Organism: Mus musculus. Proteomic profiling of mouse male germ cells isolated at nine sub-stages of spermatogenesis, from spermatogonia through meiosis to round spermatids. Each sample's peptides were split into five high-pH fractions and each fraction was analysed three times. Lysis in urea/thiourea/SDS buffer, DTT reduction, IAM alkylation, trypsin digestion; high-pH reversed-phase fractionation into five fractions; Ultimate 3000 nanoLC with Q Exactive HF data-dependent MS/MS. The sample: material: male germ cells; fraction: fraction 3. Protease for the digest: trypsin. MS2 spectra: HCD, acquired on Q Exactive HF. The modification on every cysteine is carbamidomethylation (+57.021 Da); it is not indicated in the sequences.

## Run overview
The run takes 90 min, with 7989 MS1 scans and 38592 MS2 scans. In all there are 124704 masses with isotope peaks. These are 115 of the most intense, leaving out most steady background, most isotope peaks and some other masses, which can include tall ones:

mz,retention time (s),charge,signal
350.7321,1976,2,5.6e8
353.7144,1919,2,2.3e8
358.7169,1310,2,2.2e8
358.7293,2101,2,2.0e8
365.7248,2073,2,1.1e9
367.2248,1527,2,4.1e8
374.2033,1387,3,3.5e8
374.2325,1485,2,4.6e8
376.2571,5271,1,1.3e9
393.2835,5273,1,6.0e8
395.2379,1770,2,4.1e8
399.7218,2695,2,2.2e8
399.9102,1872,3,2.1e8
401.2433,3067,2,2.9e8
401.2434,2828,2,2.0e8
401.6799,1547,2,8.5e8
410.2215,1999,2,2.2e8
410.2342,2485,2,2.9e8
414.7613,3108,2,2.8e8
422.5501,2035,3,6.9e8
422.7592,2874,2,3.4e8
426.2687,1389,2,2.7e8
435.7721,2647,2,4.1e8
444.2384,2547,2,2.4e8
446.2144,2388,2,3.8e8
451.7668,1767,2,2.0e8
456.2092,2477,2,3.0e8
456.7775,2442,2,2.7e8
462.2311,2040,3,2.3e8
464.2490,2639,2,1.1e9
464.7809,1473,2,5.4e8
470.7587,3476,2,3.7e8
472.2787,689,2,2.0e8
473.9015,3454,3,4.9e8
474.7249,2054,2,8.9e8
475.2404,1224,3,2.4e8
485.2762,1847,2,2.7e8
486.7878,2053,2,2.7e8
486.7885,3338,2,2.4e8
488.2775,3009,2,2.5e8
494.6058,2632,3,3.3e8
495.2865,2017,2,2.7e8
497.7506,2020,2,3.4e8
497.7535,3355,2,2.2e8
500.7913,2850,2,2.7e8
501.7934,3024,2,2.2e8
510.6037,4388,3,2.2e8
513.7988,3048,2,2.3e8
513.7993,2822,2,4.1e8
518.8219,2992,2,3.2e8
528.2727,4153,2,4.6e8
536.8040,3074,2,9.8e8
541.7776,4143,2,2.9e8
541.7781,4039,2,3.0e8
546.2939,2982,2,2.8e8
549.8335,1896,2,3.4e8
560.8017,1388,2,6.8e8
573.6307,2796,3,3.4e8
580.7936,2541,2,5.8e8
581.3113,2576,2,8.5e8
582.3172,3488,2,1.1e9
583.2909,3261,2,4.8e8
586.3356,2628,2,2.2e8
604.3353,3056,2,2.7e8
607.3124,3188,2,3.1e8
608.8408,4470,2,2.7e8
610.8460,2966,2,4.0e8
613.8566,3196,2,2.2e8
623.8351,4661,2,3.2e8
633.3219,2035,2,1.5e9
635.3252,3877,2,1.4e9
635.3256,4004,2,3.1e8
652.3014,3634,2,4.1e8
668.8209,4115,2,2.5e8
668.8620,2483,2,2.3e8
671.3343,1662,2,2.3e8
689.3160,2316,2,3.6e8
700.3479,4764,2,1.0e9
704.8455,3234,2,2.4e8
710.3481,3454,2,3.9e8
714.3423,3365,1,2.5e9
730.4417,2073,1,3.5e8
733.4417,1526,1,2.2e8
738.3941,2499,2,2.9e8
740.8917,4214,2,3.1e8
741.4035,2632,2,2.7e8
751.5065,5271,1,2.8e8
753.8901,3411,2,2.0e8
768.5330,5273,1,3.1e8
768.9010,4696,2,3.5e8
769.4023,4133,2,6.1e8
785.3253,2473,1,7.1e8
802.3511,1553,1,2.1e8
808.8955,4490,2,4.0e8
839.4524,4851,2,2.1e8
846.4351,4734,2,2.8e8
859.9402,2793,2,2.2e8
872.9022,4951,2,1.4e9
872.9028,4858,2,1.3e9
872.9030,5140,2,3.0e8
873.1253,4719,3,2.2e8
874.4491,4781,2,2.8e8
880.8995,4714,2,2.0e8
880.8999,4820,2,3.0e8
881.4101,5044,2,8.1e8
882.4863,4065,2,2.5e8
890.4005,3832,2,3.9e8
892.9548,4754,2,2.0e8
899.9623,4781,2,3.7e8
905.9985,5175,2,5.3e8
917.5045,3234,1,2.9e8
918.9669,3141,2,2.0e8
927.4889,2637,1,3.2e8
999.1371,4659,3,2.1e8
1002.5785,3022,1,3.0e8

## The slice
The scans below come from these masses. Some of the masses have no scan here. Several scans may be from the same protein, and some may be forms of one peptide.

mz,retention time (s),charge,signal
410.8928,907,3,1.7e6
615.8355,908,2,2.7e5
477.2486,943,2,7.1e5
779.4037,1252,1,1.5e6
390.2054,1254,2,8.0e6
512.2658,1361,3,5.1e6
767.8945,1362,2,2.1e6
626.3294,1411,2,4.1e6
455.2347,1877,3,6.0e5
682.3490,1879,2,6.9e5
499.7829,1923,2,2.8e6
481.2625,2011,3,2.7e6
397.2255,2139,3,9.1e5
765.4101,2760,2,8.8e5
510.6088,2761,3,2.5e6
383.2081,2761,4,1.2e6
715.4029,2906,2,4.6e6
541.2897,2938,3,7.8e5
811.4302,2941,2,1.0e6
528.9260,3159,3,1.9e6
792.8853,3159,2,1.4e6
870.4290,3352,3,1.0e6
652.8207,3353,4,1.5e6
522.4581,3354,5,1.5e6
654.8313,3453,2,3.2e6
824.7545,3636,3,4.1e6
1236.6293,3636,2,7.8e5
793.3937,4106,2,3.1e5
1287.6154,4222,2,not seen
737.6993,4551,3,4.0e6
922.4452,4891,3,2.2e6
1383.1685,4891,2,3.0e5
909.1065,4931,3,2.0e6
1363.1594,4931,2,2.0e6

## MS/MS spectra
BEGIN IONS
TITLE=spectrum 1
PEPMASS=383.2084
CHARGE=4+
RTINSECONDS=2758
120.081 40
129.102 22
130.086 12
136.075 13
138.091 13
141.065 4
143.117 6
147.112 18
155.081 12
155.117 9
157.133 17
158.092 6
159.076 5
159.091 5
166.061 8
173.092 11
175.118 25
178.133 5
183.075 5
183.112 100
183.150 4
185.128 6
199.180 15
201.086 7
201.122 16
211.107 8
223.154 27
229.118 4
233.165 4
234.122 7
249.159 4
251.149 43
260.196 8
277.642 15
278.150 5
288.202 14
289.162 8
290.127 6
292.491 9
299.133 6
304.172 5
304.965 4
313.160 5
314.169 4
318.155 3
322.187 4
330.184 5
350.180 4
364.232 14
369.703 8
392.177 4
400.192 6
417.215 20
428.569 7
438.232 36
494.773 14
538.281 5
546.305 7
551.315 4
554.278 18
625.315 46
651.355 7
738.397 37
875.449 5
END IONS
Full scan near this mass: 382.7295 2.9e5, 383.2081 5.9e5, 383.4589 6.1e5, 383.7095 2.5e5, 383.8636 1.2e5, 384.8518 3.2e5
What it could be: {"EVEALLHLAHQNR": "very strong, 99%"}
Source protein: Kinesin-like protein KIFC1 (Kifc1, Q9QWT9)
Annotation:
158.092 y1-NH3
175.118 y1
201.122 a2
211.107 b2-H2O
229.118 b2
277.642 y4²⁺
289.162 y2
292.491 y7³⁺
313.160 y5²⁺
314.169 int(EAL)
322.187 int(HLA)
330.184 y8³⁺
364.232 int(LLH)
369.703 y6²⁺
400.192 y3-NH3
417.215 y3
438.232 y7²⁺
494.773 y8²⁺
551.315 y9²⁺
554.278 y4
625.315 y5
651.355 y11²⁺
738.397 y6
875.449 y7

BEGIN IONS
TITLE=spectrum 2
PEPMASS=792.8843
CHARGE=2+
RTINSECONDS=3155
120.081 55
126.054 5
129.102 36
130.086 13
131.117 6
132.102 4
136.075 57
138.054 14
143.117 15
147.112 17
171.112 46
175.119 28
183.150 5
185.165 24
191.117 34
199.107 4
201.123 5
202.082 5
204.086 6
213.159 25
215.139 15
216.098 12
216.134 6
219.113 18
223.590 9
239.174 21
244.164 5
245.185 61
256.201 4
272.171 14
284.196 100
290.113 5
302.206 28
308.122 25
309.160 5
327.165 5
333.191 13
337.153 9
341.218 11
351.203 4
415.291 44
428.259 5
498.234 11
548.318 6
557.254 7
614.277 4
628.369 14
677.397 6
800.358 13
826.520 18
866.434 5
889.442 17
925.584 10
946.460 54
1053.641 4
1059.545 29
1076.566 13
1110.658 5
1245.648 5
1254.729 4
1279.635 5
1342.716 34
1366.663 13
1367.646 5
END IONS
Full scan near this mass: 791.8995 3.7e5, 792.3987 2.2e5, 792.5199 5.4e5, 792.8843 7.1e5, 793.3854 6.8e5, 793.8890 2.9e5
What it could be: {"AFSGYLGPDESKWK": "very strong, 99%"}
Source protein: S-formylglutathione hydrolase (Esd, Q9R0P3)
Annotation:
120.081 F immonium
129.102 y1-H2O
130.086 y1-NH3
136.075 Y immonium
147.112 y1
191.117 a2
219.113 b2
290.113 int(SGY-H2O)
308.122 int(SGY)
333.191 y2
548.318 y4
557.254 int(PDESK)
889.442 y7
946.460 y8
1059.545 y9
1279.635 y11
1366.663 y12

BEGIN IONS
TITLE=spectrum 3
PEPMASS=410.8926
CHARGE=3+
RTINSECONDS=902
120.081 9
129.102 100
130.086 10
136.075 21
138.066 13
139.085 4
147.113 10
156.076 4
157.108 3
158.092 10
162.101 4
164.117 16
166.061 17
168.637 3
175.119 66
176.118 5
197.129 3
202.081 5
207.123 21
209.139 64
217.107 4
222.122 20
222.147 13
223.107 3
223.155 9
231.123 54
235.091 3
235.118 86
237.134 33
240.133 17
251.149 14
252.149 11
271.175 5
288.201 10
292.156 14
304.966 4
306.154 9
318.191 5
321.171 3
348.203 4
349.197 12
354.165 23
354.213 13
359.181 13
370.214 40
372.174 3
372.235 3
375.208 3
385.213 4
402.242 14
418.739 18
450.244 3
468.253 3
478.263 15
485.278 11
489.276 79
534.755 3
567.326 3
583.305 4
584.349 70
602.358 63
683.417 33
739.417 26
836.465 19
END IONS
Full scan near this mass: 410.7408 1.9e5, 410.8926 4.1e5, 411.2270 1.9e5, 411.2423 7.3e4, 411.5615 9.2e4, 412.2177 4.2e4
What it could be: {"EKHPHLSNLR": "very strong, 99%"}
Source protein: ATP-dependent RNA helicase DDX24 (Ddx24, Q9ESV0)
Annotation:
157.108 y1-H2O
158.092 y1-NH3
175.119 y1
240.133 b2-H2O
271.175 y2-NH3
288.201 y2
306.154 b5-H2O²⁺
348.203 int(PHL)
370.214 y6²⁺
372.174 int(HPH)
385.213 y3-NH3
402.242 y3
418.739 y7²⁺
478.263 y8-H2O²⁺
489.276 y4
584.349 y5-H2O
602.358 y5
739.417 y6
836.465 y7

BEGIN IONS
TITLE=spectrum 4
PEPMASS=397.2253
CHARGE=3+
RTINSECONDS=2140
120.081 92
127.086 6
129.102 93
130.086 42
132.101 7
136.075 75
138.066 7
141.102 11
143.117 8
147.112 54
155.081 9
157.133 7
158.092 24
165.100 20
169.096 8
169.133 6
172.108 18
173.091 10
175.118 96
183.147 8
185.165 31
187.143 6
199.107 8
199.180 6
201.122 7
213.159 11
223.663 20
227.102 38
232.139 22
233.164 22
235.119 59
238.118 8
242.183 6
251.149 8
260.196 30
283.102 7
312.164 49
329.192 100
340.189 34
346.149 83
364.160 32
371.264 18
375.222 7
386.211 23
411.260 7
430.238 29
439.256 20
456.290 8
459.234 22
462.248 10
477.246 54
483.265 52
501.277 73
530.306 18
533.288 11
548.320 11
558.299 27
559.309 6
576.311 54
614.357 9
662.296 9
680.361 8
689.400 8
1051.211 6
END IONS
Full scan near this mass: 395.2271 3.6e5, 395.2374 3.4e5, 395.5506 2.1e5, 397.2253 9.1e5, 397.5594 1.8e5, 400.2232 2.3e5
What it could be: {"HPEIVIATPGR": "very strong, 99%"}
Source protein: ATP-dependent RNA helicase DDX24 (Ddx24, Q9ESV0)
Annotation:
127.086 int(PG-CO)
155.081 int(PG)
158.092 y1-NH3
165.100 y3²⁺
173.091 int(AT)
175.118 y1
185.165 int(IV-CO)
199.107 int(TP)
213.159 int(IV)
227.102 int(PE)
232.139 y2
235.119 b2
312.164 y3-NH3
329.192 y3
346.149 b3-H2O
364.160 b3
430.238 y4
439.256 int(PEIV)
459.234 b4-H2O
477.246 b4
483.265 y5-H2O
501.277 y5
548.320 a5
558.299 b5-H2O
576.311 b5
614.357 y6
689.400 b6

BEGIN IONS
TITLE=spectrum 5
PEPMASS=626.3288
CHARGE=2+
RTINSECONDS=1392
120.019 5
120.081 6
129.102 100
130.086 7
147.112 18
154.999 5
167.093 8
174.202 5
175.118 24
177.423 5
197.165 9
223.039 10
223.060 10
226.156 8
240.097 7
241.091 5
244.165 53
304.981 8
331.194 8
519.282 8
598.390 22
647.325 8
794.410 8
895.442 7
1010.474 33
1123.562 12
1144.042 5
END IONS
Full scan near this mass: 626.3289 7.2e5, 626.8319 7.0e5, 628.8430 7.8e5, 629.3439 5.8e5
What it could be: {"KLDTFQSTSPK": "very strong, 99%"}
Source protein: ATP-dependent RNA helicase DDX24 (Ddx24, Q9ESV0)
Annotation:
120.081 F immonium
129.102 y1-H2O
130.086 y1-NH3
147.112 y1
226.156 y2-H2O
244.165 y2
331.194 y3
519.282 y5
647.325 y6
794.410 y7
895.442 y8
1010.474 y9
1123.562 y10

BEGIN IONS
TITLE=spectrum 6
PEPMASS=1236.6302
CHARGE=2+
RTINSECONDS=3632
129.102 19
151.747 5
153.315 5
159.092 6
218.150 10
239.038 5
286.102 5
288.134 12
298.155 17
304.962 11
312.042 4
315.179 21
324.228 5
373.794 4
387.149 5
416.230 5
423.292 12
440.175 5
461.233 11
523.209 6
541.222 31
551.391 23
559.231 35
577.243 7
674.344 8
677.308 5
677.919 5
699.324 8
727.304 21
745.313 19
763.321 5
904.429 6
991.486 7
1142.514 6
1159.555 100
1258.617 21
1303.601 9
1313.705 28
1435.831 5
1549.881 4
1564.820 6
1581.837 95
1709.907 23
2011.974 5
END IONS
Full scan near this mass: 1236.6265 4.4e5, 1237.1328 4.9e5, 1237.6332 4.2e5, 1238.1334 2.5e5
What it could be: {"SSEATTWKPLLVPASTENVNEAK": "strong, 90%"}
Source protein: Inter-alpha-trypsin inhibitor heavy chain H4 (ITIH4, Q3T052, Bos taurus), a common contaminant
Annotation:
129.102 y1-H2O
159.092 W immonium
218.150 y2
286.102 b3-H2O
288.134 int(TW)
315.179 int(WK)
324.228 int(PLL)
416.230 int(TWK)
423.292 int(PLLV)
461.233 y4
559.231 b6-H2O
577.243 b6
674.344 y6
745.313 b7-H2O
763.321 b7
904.429 y8
1142.514 y11-NH3
1159.555 y11
1258.617 y12
1313.705 b12
1564.820 y15-NH3
1581.837 y15

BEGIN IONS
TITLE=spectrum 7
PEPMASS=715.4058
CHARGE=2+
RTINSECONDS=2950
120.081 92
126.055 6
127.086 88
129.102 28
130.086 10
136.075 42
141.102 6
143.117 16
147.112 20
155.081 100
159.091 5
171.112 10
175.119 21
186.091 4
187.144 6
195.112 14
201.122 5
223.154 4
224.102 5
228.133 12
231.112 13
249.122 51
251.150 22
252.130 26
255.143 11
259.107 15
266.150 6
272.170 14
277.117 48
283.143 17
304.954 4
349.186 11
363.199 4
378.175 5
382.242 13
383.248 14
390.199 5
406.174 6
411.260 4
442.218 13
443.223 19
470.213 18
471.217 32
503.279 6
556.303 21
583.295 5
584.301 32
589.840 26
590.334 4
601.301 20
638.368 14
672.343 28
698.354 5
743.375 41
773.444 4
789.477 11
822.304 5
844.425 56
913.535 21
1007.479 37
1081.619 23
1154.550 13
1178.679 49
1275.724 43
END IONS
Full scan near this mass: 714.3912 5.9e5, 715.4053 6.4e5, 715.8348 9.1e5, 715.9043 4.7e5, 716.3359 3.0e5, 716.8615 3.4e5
What it could be: {"GPPPPAPTLVINEK": "very strong, 99%"}
Source protein: DNA-directed RNA polymerase III subunit RPC3 (Polr3c, Q9D483)
Annotation:
127.086 a2
129.102 y1-H2O
130.086 y1-NH3
147.112 y1
155.081 b2
252.130 b3
266.150 int(PPA)
349.186 b4
363.199 int(PPPA)
390.199 y3
411.260 int(PTLV)
503.279 y4
589.840 y11²⁺
638.368 y12²⁺
913.535 y8
1081.619 y10
1178.679 y11
1275.724 y12
Probable co-eluting peptide: EFFYTAATNNPR, 2+, precursor 715.84. Ions: y1 175.119, y2 272.170, b2 277.117, y5 601.301, y6 672.343, y7 743.375, y8 844.425, y10 1154.550

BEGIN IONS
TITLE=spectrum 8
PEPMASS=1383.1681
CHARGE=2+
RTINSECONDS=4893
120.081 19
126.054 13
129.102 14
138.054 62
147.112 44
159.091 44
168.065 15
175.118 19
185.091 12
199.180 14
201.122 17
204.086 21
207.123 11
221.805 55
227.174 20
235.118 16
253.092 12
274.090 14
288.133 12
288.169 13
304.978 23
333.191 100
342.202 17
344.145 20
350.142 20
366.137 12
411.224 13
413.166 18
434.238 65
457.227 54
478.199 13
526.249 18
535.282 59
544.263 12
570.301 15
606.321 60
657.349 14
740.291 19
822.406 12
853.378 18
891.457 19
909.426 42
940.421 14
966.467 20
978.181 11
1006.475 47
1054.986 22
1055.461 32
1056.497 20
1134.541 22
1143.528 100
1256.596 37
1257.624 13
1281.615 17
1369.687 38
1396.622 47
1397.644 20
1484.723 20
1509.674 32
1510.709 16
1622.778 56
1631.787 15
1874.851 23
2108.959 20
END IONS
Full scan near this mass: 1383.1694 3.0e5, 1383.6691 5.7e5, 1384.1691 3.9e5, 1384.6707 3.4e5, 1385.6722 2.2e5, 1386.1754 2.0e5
What it could be: {"ILDDLSPHDQFDLISFSSEATTWK": "very strong, 99%"}
Source protein: Inter-alpha-trypsin inhibitor heavy chain H4 (ITIH4, Q3T052, Bos taurus), a common contaminant
Annotation:
120.081 F immonium
129.102 y1-H2O
147.112 y1
159.091 W immonium
185.091 int(SP)
199.180 a2
201.122 int(LS)
207.123 int(PH-CO)
227.174 b2
235.118 int(PH)
253.092 int(HD)
288.133 int(TW)
333.191 y2
342.202 b3
344.145 int(LDD)
350.142 int(PHD)
434.238 y3
457.227 b4
478.199 int(PHDQ)
535.282 y4
570.301 b5
606.321 y5
657.349 b6
740.291 int(PHDQFD)
822.406 y7
891.457 b8
909.426 y8
1006.475 b9
1054.986 y18²⁺
1056.497 y9
1134.541 b10
1143.528 y10
1256.596 y11
1281.615 b11
1369.687 y12
1396.622 b12
1484.723 y13
1622.778 b14
1631.787 y14
1874.851 y16
2108.959 y18

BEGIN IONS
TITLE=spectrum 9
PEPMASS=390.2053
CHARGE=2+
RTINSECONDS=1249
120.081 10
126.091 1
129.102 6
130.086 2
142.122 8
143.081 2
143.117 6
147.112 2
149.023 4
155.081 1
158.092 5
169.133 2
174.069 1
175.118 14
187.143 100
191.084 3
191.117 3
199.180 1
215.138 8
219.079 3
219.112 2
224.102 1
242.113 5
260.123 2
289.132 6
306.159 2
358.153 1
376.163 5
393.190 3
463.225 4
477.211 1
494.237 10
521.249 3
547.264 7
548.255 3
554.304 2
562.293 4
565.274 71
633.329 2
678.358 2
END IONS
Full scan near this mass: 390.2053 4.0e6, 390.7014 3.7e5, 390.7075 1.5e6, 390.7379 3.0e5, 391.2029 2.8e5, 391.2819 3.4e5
What it could be: {"TIATSMR": "very strong, 99%"}
Source protein: Eukaryotic translation initiation factor 6 (Eif6, O55135)
Annotation:
158.092 y1-NH3
175.118 y1
187.143 a2
191.084 int(SM-CO)
215.138 b2
219.079 int(SM)
242.113 int(ATS-H2O)
260.123 int(ATS)
289.132 y2-NH3
306.159 y2
376.163 y3-NH3
393.190 y3
477.211 y4-NH3
494.237 y4
547.264 y5-H2O
565.274 y5
678.358 y6

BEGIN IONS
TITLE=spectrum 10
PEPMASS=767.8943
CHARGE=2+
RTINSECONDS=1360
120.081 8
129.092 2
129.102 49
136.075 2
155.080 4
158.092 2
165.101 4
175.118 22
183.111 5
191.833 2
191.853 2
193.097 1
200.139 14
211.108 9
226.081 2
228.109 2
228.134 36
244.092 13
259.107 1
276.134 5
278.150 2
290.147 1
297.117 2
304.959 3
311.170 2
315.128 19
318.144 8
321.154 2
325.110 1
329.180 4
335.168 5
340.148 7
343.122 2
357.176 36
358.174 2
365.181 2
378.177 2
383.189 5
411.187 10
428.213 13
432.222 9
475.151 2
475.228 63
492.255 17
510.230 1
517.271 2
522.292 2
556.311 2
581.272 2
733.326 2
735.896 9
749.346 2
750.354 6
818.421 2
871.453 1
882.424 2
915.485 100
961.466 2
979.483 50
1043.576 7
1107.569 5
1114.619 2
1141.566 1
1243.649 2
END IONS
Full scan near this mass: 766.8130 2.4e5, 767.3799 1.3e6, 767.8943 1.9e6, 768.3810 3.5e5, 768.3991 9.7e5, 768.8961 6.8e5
What it could be: {"LNEAKPSTIATSM(+15.99)R": "very strong, 99%"}
Source protein: Eukaryotic translation initiation factor 6 (Eif6, O55135)
Annotation:
158.092 y1-NH3
175.118 y1
200.139 a2
211.108 b2-NH3
228.134 b2
297.117 int(NEA-H2O)
315.128 int(NEA)
329.180 a3
340.148 b3-NH3
357.176 b3
411.187 b4-NH3
428.213 b4
510.230 y4
517.271 y5-CH4SO
556.311 b5
581.272 y5
735.896 p-CH4SO²⁺
882.424 y8
915.485 y9-CH4SO
961.466 y9-H2O
979.483 y9
1043.576 y10-CH4SO
1107.569 y10
1114.619 y11-CH4SO

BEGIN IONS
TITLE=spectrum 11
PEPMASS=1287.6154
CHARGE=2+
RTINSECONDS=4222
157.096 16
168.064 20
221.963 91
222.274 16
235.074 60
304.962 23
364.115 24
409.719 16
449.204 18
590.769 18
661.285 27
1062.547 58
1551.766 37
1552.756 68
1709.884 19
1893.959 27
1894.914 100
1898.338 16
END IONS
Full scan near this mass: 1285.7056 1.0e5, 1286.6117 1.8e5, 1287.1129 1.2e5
What it could be: {"M(+15.99)SEITTPSSAPYTQPLSSNEIFR as its M+2 isotope": "weak, 55%", "none of these": "weak, 45%"}
Source protein: DNA-directed RNA polymerase III subunit RPC3 (Polr3c, Q9D483), if the peptide is right
Annotation:
235.074 b2
364.115 b3
661.285 b6-H2O
1062.547 y9
1551.766 y13

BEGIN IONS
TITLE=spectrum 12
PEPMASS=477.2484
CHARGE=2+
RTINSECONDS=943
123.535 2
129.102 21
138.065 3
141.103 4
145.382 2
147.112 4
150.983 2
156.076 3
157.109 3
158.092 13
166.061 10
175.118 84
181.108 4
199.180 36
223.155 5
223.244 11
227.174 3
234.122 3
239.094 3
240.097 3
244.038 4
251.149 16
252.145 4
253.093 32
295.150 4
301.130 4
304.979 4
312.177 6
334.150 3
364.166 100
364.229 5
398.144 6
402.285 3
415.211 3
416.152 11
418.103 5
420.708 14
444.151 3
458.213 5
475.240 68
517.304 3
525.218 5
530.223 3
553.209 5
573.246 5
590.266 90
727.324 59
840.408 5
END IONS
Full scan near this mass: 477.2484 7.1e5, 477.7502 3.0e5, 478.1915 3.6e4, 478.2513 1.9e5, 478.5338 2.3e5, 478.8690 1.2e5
What it could be: {"LLHDYHR": "very strong, 99%"}
Source protein: TBC1 domain family member 1 (Tbc1d1, Q60949) (or a close relative)
Annotation:
157.109 y1-H2O
158.092 y1-NH3
175.118 y1
199.180 a2
223.155 int(LH-CO)
227.174 b2
251.149 int(LH)
253.093 int(HD)
295.150 y2-NH3
301.130 int(YH)
312.177 y2
364.166 y5²⁺
364.229 b3
416.152 int(HDY)
420.708 y6²⁺
458.213 y3-NH3
475.240 y3
553.209 int(HDYH)
590.266 y4
727.324 y5
840.408 y6

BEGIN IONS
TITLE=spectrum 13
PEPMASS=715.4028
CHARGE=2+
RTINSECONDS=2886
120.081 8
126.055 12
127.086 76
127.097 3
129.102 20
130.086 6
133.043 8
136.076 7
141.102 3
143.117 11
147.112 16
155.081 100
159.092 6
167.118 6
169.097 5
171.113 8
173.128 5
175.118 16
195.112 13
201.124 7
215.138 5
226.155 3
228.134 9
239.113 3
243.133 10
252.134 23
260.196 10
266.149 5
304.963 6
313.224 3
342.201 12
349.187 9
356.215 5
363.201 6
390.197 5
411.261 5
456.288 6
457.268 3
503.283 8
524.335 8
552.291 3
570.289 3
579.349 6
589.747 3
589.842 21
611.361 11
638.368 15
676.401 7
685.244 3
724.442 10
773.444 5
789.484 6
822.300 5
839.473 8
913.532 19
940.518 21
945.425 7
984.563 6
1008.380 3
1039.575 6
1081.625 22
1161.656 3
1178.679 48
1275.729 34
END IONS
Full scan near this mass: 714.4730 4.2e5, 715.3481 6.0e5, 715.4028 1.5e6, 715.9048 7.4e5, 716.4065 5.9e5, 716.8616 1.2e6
The same precursor as scan 7. The peaks in common include scan 7's y3, y4, y8, y10, y11, y11²⁺, y12 and y12²⁺.
What it could be: {"GPPPPAPTLVINEK": "very strong, 99%"}
Source protein: DNA-directed RNA polymerase III subunit RPC3 (Polr3c, Q9D483)
Annotation:
127.086 a2
129.102 y1-H2O
130.086 y1-NH3
141.102 int(PA-CO)
147.112 y1
155.081 b2
167.118 int(PP-CO)
169.097 int(PA)
195.112 int(PP)
215.138 int(TL)
228.134 int(IN)
252.134 b3
266.149 int(PPA)
349.187 b4
363.201 int(PPPA)
390.197 y3
411.261 int(PTLV)
457.268 y8²⁺
503.283 y4
579.349 int(PAPTLV)
589.842 y11²⁺
638.368 y12²⁺
913.532 y8
984.563 y9
1081.625 y10
1161.656 y11-NH3
1178.679 y11
1275.729 y12

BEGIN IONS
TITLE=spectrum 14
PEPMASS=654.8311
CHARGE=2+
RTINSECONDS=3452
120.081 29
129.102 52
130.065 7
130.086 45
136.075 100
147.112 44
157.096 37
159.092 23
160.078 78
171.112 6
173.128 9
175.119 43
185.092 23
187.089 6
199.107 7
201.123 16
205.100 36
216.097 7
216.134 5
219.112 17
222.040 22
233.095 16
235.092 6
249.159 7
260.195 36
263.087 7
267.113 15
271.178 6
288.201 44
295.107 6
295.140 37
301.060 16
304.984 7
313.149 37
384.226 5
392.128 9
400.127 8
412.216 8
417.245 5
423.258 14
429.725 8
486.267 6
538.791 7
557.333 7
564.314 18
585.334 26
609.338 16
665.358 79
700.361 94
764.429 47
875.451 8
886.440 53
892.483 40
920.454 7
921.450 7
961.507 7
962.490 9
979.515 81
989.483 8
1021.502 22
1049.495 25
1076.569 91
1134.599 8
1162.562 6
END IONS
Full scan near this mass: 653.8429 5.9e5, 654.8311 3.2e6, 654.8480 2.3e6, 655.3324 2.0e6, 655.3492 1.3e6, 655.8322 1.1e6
What it could be: {"MTPSQVTFEIR": "very strong, 99%"}
Source protein: Glycerophosphocholine phosphodiesterase GPCPD1 (Gpcpd1, Q8C0L9)
Annotation:
120.081 F immonium
175.119 y1
205.100 a2
233.095 b2
271.178 y2-NH3
288.201 y2
295.140 int(PSQ-H2O)
313.149 int(PSQ)
412.216 int(PSQV)
417.245 y3
538.791 y9²⁺
564.314 y4
665.358 y5
764.429 y6
875.451 y7-NH3
892.483 y7
961.507 y8-H2O
962.490 y8-NH3
979.515 y8
1076.569 y9

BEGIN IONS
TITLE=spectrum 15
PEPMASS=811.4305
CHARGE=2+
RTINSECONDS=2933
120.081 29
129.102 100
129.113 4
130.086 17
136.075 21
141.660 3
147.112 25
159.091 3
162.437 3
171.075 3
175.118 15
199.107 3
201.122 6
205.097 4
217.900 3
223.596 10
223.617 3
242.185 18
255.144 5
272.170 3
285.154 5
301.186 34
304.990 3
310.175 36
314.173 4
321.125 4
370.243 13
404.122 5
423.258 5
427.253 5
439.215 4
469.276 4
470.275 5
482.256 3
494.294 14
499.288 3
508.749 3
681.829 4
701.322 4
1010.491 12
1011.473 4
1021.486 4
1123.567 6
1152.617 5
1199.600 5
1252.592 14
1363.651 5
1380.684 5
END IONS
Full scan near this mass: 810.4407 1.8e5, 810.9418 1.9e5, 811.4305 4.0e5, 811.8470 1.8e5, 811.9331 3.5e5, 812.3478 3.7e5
What it could be: {"LKQELCDQIAIYK": "very strong, 99%"}
Source protein: ATP-dependent RNA helicase DDX24 (Ddx24, Q9ESV0)
Annotation:
129.102 y1-H2O
130.086 y1-NH3
136.075 Y immonium
147.112 y1
242.185 b2
310.175 y2
370.243 b3
404.122 int(CDQ)
423.258 y3
482.256 b4-NH3
494.294 y4
499.288 b4
681.829 y11-H2O²⁺
1010.491 y8
1123.567 y9
1199.600 b10
1363.651 y11-NH3
1380.684 y11

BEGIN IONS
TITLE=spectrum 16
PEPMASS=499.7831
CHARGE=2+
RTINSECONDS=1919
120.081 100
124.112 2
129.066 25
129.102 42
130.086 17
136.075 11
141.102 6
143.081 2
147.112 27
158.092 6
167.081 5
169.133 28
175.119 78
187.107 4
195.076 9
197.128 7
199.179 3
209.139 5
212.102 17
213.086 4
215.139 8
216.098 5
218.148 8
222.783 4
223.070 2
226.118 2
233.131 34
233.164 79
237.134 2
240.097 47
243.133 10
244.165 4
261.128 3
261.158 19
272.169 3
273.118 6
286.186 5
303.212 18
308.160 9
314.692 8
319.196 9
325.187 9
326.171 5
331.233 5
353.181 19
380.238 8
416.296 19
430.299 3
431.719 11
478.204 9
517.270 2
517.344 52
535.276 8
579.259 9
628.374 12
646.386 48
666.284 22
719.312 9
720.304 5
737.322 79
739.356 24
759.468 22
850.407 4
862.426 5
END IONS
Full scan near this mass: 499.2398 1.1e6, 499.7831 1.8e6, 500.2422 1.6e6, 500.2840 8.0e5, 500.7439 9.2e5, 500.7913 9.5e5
What it could be: {"(-17.03)-QQLETLKR": "very strong, 99%"}
Source protein: DNA-directed RNA polymerase III subunit RPC3 (Polr3c, Q9D483)
Annotation:
158.092 y1-NH3
175.119 y1
212.102 a2
223.070 b2-NH3
240.097 b2
286.186 y2-NH3
303.212 y2
314.692 y5-H2O²⁺
325.187 a3
353.181 b3
380.238 y6²⁺
416.296 y3
517.344 y4
628.374 y5-H2O
646.386 y5
759.468 y6
Probable co-eluting peptide: FIASTGMDR, 2+, precursor 499.24. Ions: b2 261.158, y4 478.204, y6 666.284, y7 737.322, y8 850.407

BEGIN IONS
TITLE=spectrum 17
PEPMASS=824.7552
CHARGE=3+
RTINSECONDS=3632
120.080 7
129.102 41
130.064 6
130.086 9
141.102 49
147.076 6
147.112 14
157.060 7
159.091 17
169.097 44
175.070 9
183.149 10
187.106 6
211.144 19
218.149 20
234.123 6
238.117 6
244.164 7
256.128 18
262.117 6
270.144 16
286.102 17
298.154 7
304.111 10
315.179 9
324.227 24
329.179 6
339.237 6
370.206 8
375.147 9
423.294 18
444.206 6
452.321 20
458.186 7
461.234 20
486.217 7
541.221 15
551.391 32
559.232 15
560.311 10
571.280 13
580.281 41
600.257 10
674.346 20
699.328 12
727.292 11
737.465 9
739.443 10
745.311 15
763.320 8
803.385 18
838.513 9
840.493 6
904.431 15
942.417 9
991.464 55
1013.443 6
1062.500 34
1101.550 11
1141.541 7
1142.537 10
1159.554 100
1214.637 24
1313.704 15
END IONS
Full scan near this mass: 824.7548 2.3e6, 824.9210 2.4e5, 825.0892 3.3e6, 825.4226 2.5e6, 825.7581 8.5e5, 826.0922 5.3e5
Same neutral mass as scan 6, at another charge and at about the same time. Shared peaks include that scan's b7, b12, y2, y4, y6, y8 and y11.
What it could be: {"SSEATTWKPLLVPASTENVNEAK": "very strong, 99%"}
Source protein: Inter-alpha-trypsin inhibitor heavy chain H4 (ITIH4, Q3T052, Bos taurus), a common contaminant
Annotation:
129.102 y1-H2O
130.086 y1-NH3
141.102 int(PA-CO)
147.076 a2
147.112 y1
157.060 b2-H2O
159.091 W immonium
169.097 int(PA)
175.070 b2
183.149 int(PL-CO)
211.144 int(PL)
218.149 y2
238.117 int(PAS-H2O)
256.128 int(PAS)
286.102 b3-H2O
304.111 b3
315.179 int(WK)
324.227 int(PLL)
329.179 y3-H2O
339.237 int(KPL)
375.147 b4
423.294 int(PLLV)
444.206 y4-NH3
452.321 int(KPLL)
458.186 b5-H2O
461.234 y4
486.217 int(PASTE)
559.232 b6-H2O
571.280 y11-H2O²⁺
580.281 y11²⁺
600.257 int(PASTEN)
674.346 y6
745.311 b7-H2O
763.320 b7
803.385 y7
904.431 y8
991.464 y9
1062.500 y10
1101.550 b10
1141.541 y11-H2O
1142.537 y11-NH3
1159.554 y11
1214.637 b11
1313.704 b12

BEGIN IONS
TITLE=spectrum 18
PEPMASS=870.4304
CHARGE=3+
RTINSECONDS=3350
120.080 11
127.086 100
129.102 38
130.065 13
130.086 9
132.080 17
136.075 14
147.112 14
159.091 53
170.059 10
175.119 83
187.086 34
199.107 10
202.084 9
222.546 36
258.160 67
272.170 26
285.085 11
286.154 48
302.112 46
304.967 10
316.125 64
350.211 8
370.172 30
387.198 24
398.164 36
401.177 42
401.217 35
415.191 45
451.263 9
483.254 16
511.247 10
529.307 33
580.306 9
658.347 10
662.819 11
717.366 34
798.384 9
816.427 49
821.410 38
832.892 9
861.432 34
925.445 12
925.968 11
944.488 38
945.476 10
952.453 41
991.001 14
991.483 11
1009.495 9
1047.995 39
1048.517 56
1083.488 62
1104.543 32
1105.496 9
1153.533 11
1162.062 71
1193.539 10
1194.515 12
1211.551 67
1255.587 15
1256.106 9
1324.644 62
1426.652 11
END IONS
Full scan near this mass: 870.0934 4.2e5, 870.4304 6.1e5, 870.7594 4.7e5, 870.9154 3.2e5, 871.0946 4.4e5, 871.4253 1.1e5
What it could be: {"VWDLNMEGRPVETHQVHEYLR as its M+1 isotope": "very strong, 99%"}
Source protein: Serine/threonine-protein phosphatase 2A 55 kDa regulatory subunit B delta isoform (Ppp2r2d, Q925E7)
Annotation:
136.075 Y immonium
159.091 W immonium
175.119 y1
258.160 a2
286.154 b2
401.177 b3
451.263 y3
580.306 y4
717.366 y5
816.427 y6
832.892 b14²⁺
925.445 y15²⁺
944.488 y7
991.001 y16²⁺
1047.995 y17²⁺
1083.488 b9-H2O
1104.543 y18²⁺
1153.533 y19-NH3²⁺
1162.062 y19²⁺
1426.652 b12

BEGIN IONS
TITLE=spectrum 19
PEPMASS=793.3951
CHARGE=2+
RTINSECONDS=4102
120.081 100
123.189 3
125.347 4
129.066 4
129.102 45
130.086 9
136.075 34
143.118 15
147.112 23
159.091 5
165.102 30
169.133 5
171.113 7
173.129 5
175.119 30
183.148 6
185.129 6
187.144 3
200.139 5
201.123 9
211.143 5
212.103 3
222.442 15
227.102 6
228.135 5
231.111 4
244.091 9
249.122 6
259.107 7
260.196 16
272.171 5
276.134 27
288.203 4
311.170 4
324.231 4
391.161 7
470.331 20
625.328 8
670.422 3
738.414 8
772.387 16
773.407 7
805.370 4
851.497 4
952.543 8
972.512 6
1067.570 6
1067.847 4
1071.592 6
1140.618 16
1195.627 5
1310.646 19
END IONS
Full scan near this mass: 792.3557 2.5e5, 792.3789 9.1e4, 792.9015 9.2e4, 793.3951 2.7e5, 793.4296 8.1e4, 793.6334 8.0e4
What it could be: {"FQDQDTILSYSLR": "very strong, 99%"}
Source protein: Oxidized purine nucleoside triphosphate hydrolase (Nudt1, P53368)
Annotation:
120.081 F immonium
136.075 Y immonium
173.129 int(LS-CO)
175.119 y1
201.123 int(LS)
244.091 int(QD)
259.107 b2-NH3
276.134 b2
288.203 y2
391.161 b3
625.328 y5
738.414 y6
851.497 y7
952.543 y8
1067.570 y9
1195.627 y10
1310.646 y11

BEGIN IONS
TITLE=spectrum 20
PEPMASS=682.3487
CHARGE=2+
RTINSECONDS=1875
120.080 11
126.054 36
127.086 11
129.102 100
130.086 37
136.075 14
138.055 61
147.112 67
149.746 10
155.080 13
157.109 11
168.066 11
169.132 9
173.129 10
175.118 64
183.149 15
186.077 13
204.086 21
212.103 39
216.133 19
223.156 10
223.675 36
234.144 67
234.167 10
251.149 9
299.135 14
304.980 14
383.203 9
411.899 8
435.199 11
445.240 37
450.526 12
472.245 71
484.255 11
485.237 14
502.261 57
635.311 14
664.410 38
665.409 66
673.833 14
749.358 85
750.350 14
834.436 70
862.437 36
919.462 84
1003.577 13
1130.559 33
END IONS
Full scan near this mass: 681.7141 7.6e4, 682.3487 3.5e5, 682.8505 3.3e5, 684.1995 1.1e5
What it could be: {"RLSDYNIGPNSK": "very strong, 99%"}
Source protein: Ubiquitin-like protein 4A (Ubl4a, P21126)
Annotation:
127.086 int(GP-CO)
129.102 y1-H2O
130.086 y1-NH3
136.075 Y immonium
147.112 y1
155.080 int(GP)
212.103 int(PN)
216.133 y2-H2O
234.144 y2
299.135 int(PNS)
445.240 y4
472.245 b4
484.255 y5-H2O
485.237 y5-NH3
502.261 y5
635.311 b5
673.833 p-NH3²⁺
749.358 b6
862.437 b7
919.462 b8
1130.559 b10

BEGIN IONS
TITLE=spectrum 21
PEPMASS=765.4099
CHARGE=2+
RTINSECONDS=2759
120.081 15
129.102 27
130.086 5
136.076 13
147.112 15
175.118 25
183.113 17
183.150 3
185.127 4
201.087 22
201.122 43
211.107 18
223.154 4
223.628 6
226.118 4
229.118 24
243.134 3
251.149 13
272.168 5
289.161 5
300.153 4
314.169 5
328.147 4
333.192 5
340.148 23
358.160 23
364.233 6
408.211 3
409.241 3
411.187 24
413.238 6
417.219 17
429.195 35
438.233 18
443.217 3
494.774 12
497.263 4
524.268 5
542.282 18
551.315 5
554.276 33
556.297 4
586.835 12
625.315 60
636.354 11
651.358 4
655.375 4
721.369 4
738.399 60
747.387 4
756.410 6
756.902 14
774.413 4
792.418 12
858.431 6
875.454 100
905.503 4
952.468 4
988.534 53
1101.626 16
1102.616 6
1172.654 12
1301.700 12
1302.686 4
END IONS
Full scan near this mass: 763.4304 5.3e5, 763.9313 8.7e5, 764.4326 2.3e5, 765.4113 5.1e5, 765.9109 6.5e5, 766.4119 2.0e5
Same neutral mass as scan 1, in a different charge state and at about the same time. Shared peaks include scan 1's y4, y5, y6, y7, y7²⁺, y8²⁺, y9²⁺ and y11²⁺.
What it could be: {"EVEALLHLAHQNR": "very strong, 99%"}
Source protein: Kinesin-like protein KIFC1 (Kifc1, Q9QWT9)
Annotation:
175.118 y1
185.127 int(AL)
201.087 int(EA)
201.122 a2
211.107 b2-H2O
223.154 int(LH-CO)
229.118 b2
251.149 int(LH)
289.161 y2
300.153 int(VEA)
314.169 int(EAL)
340.148 b3-H2O
358.160 b3
364.233 int(LLH)
411.187 b4-H2O
413.238 int(VEAL)
417.219 y3
429.195 b4
438.233 y7²⁺
494.774 y8²⁺
524.268 b5-H2O
542.282 b5
551.315 y9²⁺
554.276 y4
586.835 y10²⁺
625.315 y5
651.358 y11²⁺
721.369 y6-NH3
738.399 y6
756.410 p-H2O²⁺
756.902 p-NH3²⁺
774.413 b7-H2O
792.418 b7
858.431 y7-NH3
875.454 y7
905.503 b8
988.534 y8
1101.626 y9
1172.654 y10
1301.700 y11

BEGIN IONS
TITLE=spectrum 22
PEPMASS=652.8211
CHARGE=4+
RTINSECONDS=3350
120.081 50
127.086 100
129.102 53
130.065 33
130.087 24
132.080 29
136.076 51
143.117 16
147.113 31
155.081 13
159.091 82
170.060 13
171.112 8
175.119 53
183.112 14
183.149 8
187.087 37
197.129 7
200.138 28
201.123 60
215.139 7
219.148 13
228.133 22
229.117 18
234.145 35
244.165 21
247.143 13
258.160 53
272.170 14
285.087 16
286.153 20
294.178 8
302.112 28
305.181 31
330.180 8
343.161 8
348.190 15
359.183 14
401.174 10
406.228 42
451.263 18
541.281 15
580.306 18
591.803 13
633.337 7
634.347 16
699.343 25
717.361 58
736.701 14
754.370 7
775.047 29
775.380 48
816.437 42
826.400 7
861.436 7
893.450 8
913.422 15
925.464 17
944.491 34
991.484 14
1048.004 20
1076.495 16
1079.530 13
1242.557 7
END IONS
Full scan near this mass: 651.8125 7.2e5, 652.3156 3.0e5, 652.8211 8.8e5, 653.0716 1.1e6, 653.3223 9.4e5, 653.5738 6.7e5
What it could be: {"VWDLNMEGRPVETHQVHEYLR": "very strong, 99%"}
Source protein: Serine/threonine-protein phosphatase 2A 55 kDa regulatory subunit B delta isoform (Ppp2r2d, Q925E7)
Annotation:
136.076 Y immonium
159.091 W immonium
175.119 y1
258.160 a2
286.153 b2
343.161 int(DLN)
359.183 y5²⁺
451.263 y3
541.281 y8²⁺
580.306 y4
591.803 y9²⁺
699.343 y5-H2O
717.361 y5
736.701 y18³⁺
775.047 y19³⁺
775.380 y19³⁺+i
816.437 y6
925.464 y15²⁺
944.491 y7
1048.004 y17²⁺

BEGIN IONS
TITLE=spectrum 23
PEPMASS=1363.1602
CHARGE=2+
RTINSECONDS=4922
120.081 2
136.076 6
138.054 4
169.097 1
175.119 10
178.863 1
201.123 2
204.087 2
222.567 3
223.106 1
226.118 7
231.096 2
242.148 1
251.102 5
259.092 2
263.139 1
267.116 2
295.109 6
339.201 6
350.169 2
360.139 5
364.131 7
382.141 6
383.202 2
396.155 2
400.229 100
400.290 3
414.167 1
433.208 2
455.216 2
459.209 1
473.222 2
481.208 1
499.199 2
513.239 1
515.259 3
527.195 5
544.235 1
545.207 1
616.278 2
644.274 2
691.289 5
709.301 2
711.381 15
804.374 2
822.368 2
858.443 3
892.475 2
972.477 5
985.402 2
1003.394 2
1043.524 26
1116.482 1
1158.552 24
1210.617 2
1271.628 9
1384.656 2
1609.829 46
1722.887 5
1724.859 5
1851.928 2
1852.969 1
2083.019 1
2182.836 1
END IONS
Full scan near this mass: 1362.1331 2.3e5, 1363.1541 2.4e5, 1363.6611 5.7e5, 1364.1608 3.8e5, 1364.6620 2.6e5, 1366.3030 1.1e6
What it could be: {"MYSYVTEELPQLIN(+0.98)ANFPVDPQR": "very strong, 99%"}
Source protein: S-formylglutathione hydrolase (Esd, Q9R0P3)
Annotation:
120.081 F immonium
136.076 Y immonium
175.119 y1
201.123 int(VT)
223.106 int(YS-CO)
226.118 int(PQ)
231.096 int(TE)
242.148 int(QL)
251.102 int(YS)
259.092 int(EE)
263.139 int(YV)
267.116 a2
295.109 b2
339.201 int(LPQ)
350.169 int(SYV)
360.139 int(TEE)
364.131 b3-H2O
382.141 b3
383.202 y3-NH3
396.155 int(YSY-H2O)
400.229 y3
414.167 int(YSY)
459.209 int(VTEE)
473.222 int(TEEL)
515.259 y4
527.195 b4-H2O
545.207 b4
616.278 a5
644.274 b5
711.381 y6
858.443 y7
972.477 y8
985.402 b8-H2O
1003.394 b8
1043.524 y9
1116.482 b9
1158.552 y10
1271.628 y11
1609.829 y14
1722.887 y15
1851.928 y16

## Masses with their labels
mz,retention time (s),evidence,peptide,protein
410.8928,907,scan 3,EKHPHLSNLR,Ddx24
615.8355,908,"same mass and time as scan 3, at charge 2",EKHPHLSNLR,Ddx24
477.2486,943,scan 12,LLHDYHR,Tbc1d1 (or a close relative)
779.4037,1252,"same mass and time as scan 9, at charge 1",TIATSMR,Eif6
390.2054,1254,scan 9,TIATSMR,Eif6
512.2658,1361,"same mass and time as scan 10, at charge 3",LNEAKPSTIATSM(+15.99)R,Eif6
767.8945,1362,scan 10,LNEAKPSTIATSM(+15.99)R,Eif6
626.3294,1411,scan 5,KLDTFQSTSPK,Ddx24
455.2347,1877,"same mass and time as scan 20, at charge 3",RLSDYNIGPNSK,Ubl4a
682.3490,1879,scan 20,RLSDYNIGPNSK,Ubl4a
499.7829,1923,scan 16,(-17.03)-QQLETLKR,Polr3c
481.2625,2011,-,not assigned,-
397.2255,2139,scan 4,HPEIVIATPGR,Ddx24
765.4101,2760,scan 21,EVEALLHLAHQNR,Kifc1
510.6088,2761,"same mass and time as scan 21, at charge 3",EVEALLHLAHQNR,Kifc1
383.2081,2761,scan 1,EVEALLHLAHQNR,Kifc1
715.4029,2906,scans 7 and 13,GPPPPAPTLVINEK,Polr3c
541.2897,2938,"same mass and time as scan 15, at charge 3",LKQELCDQIAIYK,Ddx24
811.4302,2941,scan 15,LKQELCDQIAIYK,Ddx24
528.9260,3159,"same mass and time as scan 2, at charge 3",AFSGYLGPDESKWK,Esd
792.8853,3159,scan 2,AFSGYLGPDESKWK,Esd
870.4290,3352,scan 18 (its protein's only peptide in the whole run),VWDLNMEGRPVETHQVHEYLR as its M+1 isotope,Ppp2r2d (rests on one peptide)
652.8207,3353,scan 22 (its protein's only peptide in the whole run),VWDLNMEGRPVETHQVHEYLR,Ppp2r2d (rests on one peptide)
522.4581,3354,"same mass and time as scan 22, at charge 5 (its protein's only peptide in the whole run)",VWDLNMEGRPVETHQVHEYLR,Ppp2r2d (rests on one peptide)
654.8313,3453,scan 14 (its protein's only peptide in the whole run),MTPSQVTFEIR,Gpcpd1 (rests on one peptide)
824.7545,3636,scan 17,SSEATTWKPLLVPASTENVNEAK,"ITIH4 of Bos taurus, a contaminant"
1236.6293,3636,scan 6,SSEATTWKPLLVPASTENVNEAK,"ITIH4 of Bos taurus, a contaminant"
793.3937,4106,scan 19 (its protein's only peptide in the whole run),FQDQDTILSYSLR,Nudt1 (rests on one peptide)
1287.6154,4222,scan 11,M(+15.99)SEITTPSSAPYTQPLSSNEIFR as its M+2 isotope (uncertain),"Polr3c, if the peptide is right"
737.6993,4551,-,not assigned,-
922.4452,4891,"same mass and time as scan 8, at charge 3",ILDDLSPHDQFDLISFSSEATTWK,"ITIH4 of Bos taurus, a contaminant"
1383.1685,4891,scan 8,ILDDLSPHDQFDLISFSSEATTWK,"ITIH4 of Bos taurus, a contaminant"
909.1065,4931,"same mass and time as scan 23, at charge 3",MYSYVTEELPQLIN(+0.98)ANFPVDPQR,Esd
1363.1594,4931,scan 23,MYSYVTEELPQLIN(+0.98)ANFPVDPQR,Esd

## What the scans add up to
- Scans 2 and 23: 2 peptides of S-formylglutathione hydrolase (Esd, Q9R0P3). These scans cover residues 120-142 and 187-200 of its 282 residues.
- Scans 3, 4, 5 and 15: 4 peptides of ATP-dependent RNA helicase DDX24 (Ddx24, Q9ESV0). These scans cover residues 162-172, 369-381, 437-447 and 454-463 of its 857 residues.
- Scans 6, 8 and 17: 2 peptides of Inter-alpha-trypsin inhibitor heavy chain H4 (ITIH4, Q3T052, Bos taurus), a common contaminant. These scans cover residues 301-339 of its 916 residues.
- Scans 7, 13 and 16: 2 peptides of DNA-directed RNA polymerase III subunit RPC3 (Polr3c, Q9D483). These scans cover residues 172-185 and 496-503 of its 533 residues. Scan 11 may belong here too.
- Scans 9 and 10: 2 peptides of Eukaryotic translation initiation factor 6 (Eif6, O55135). These scans cover residues 224-237 of its 245 residues.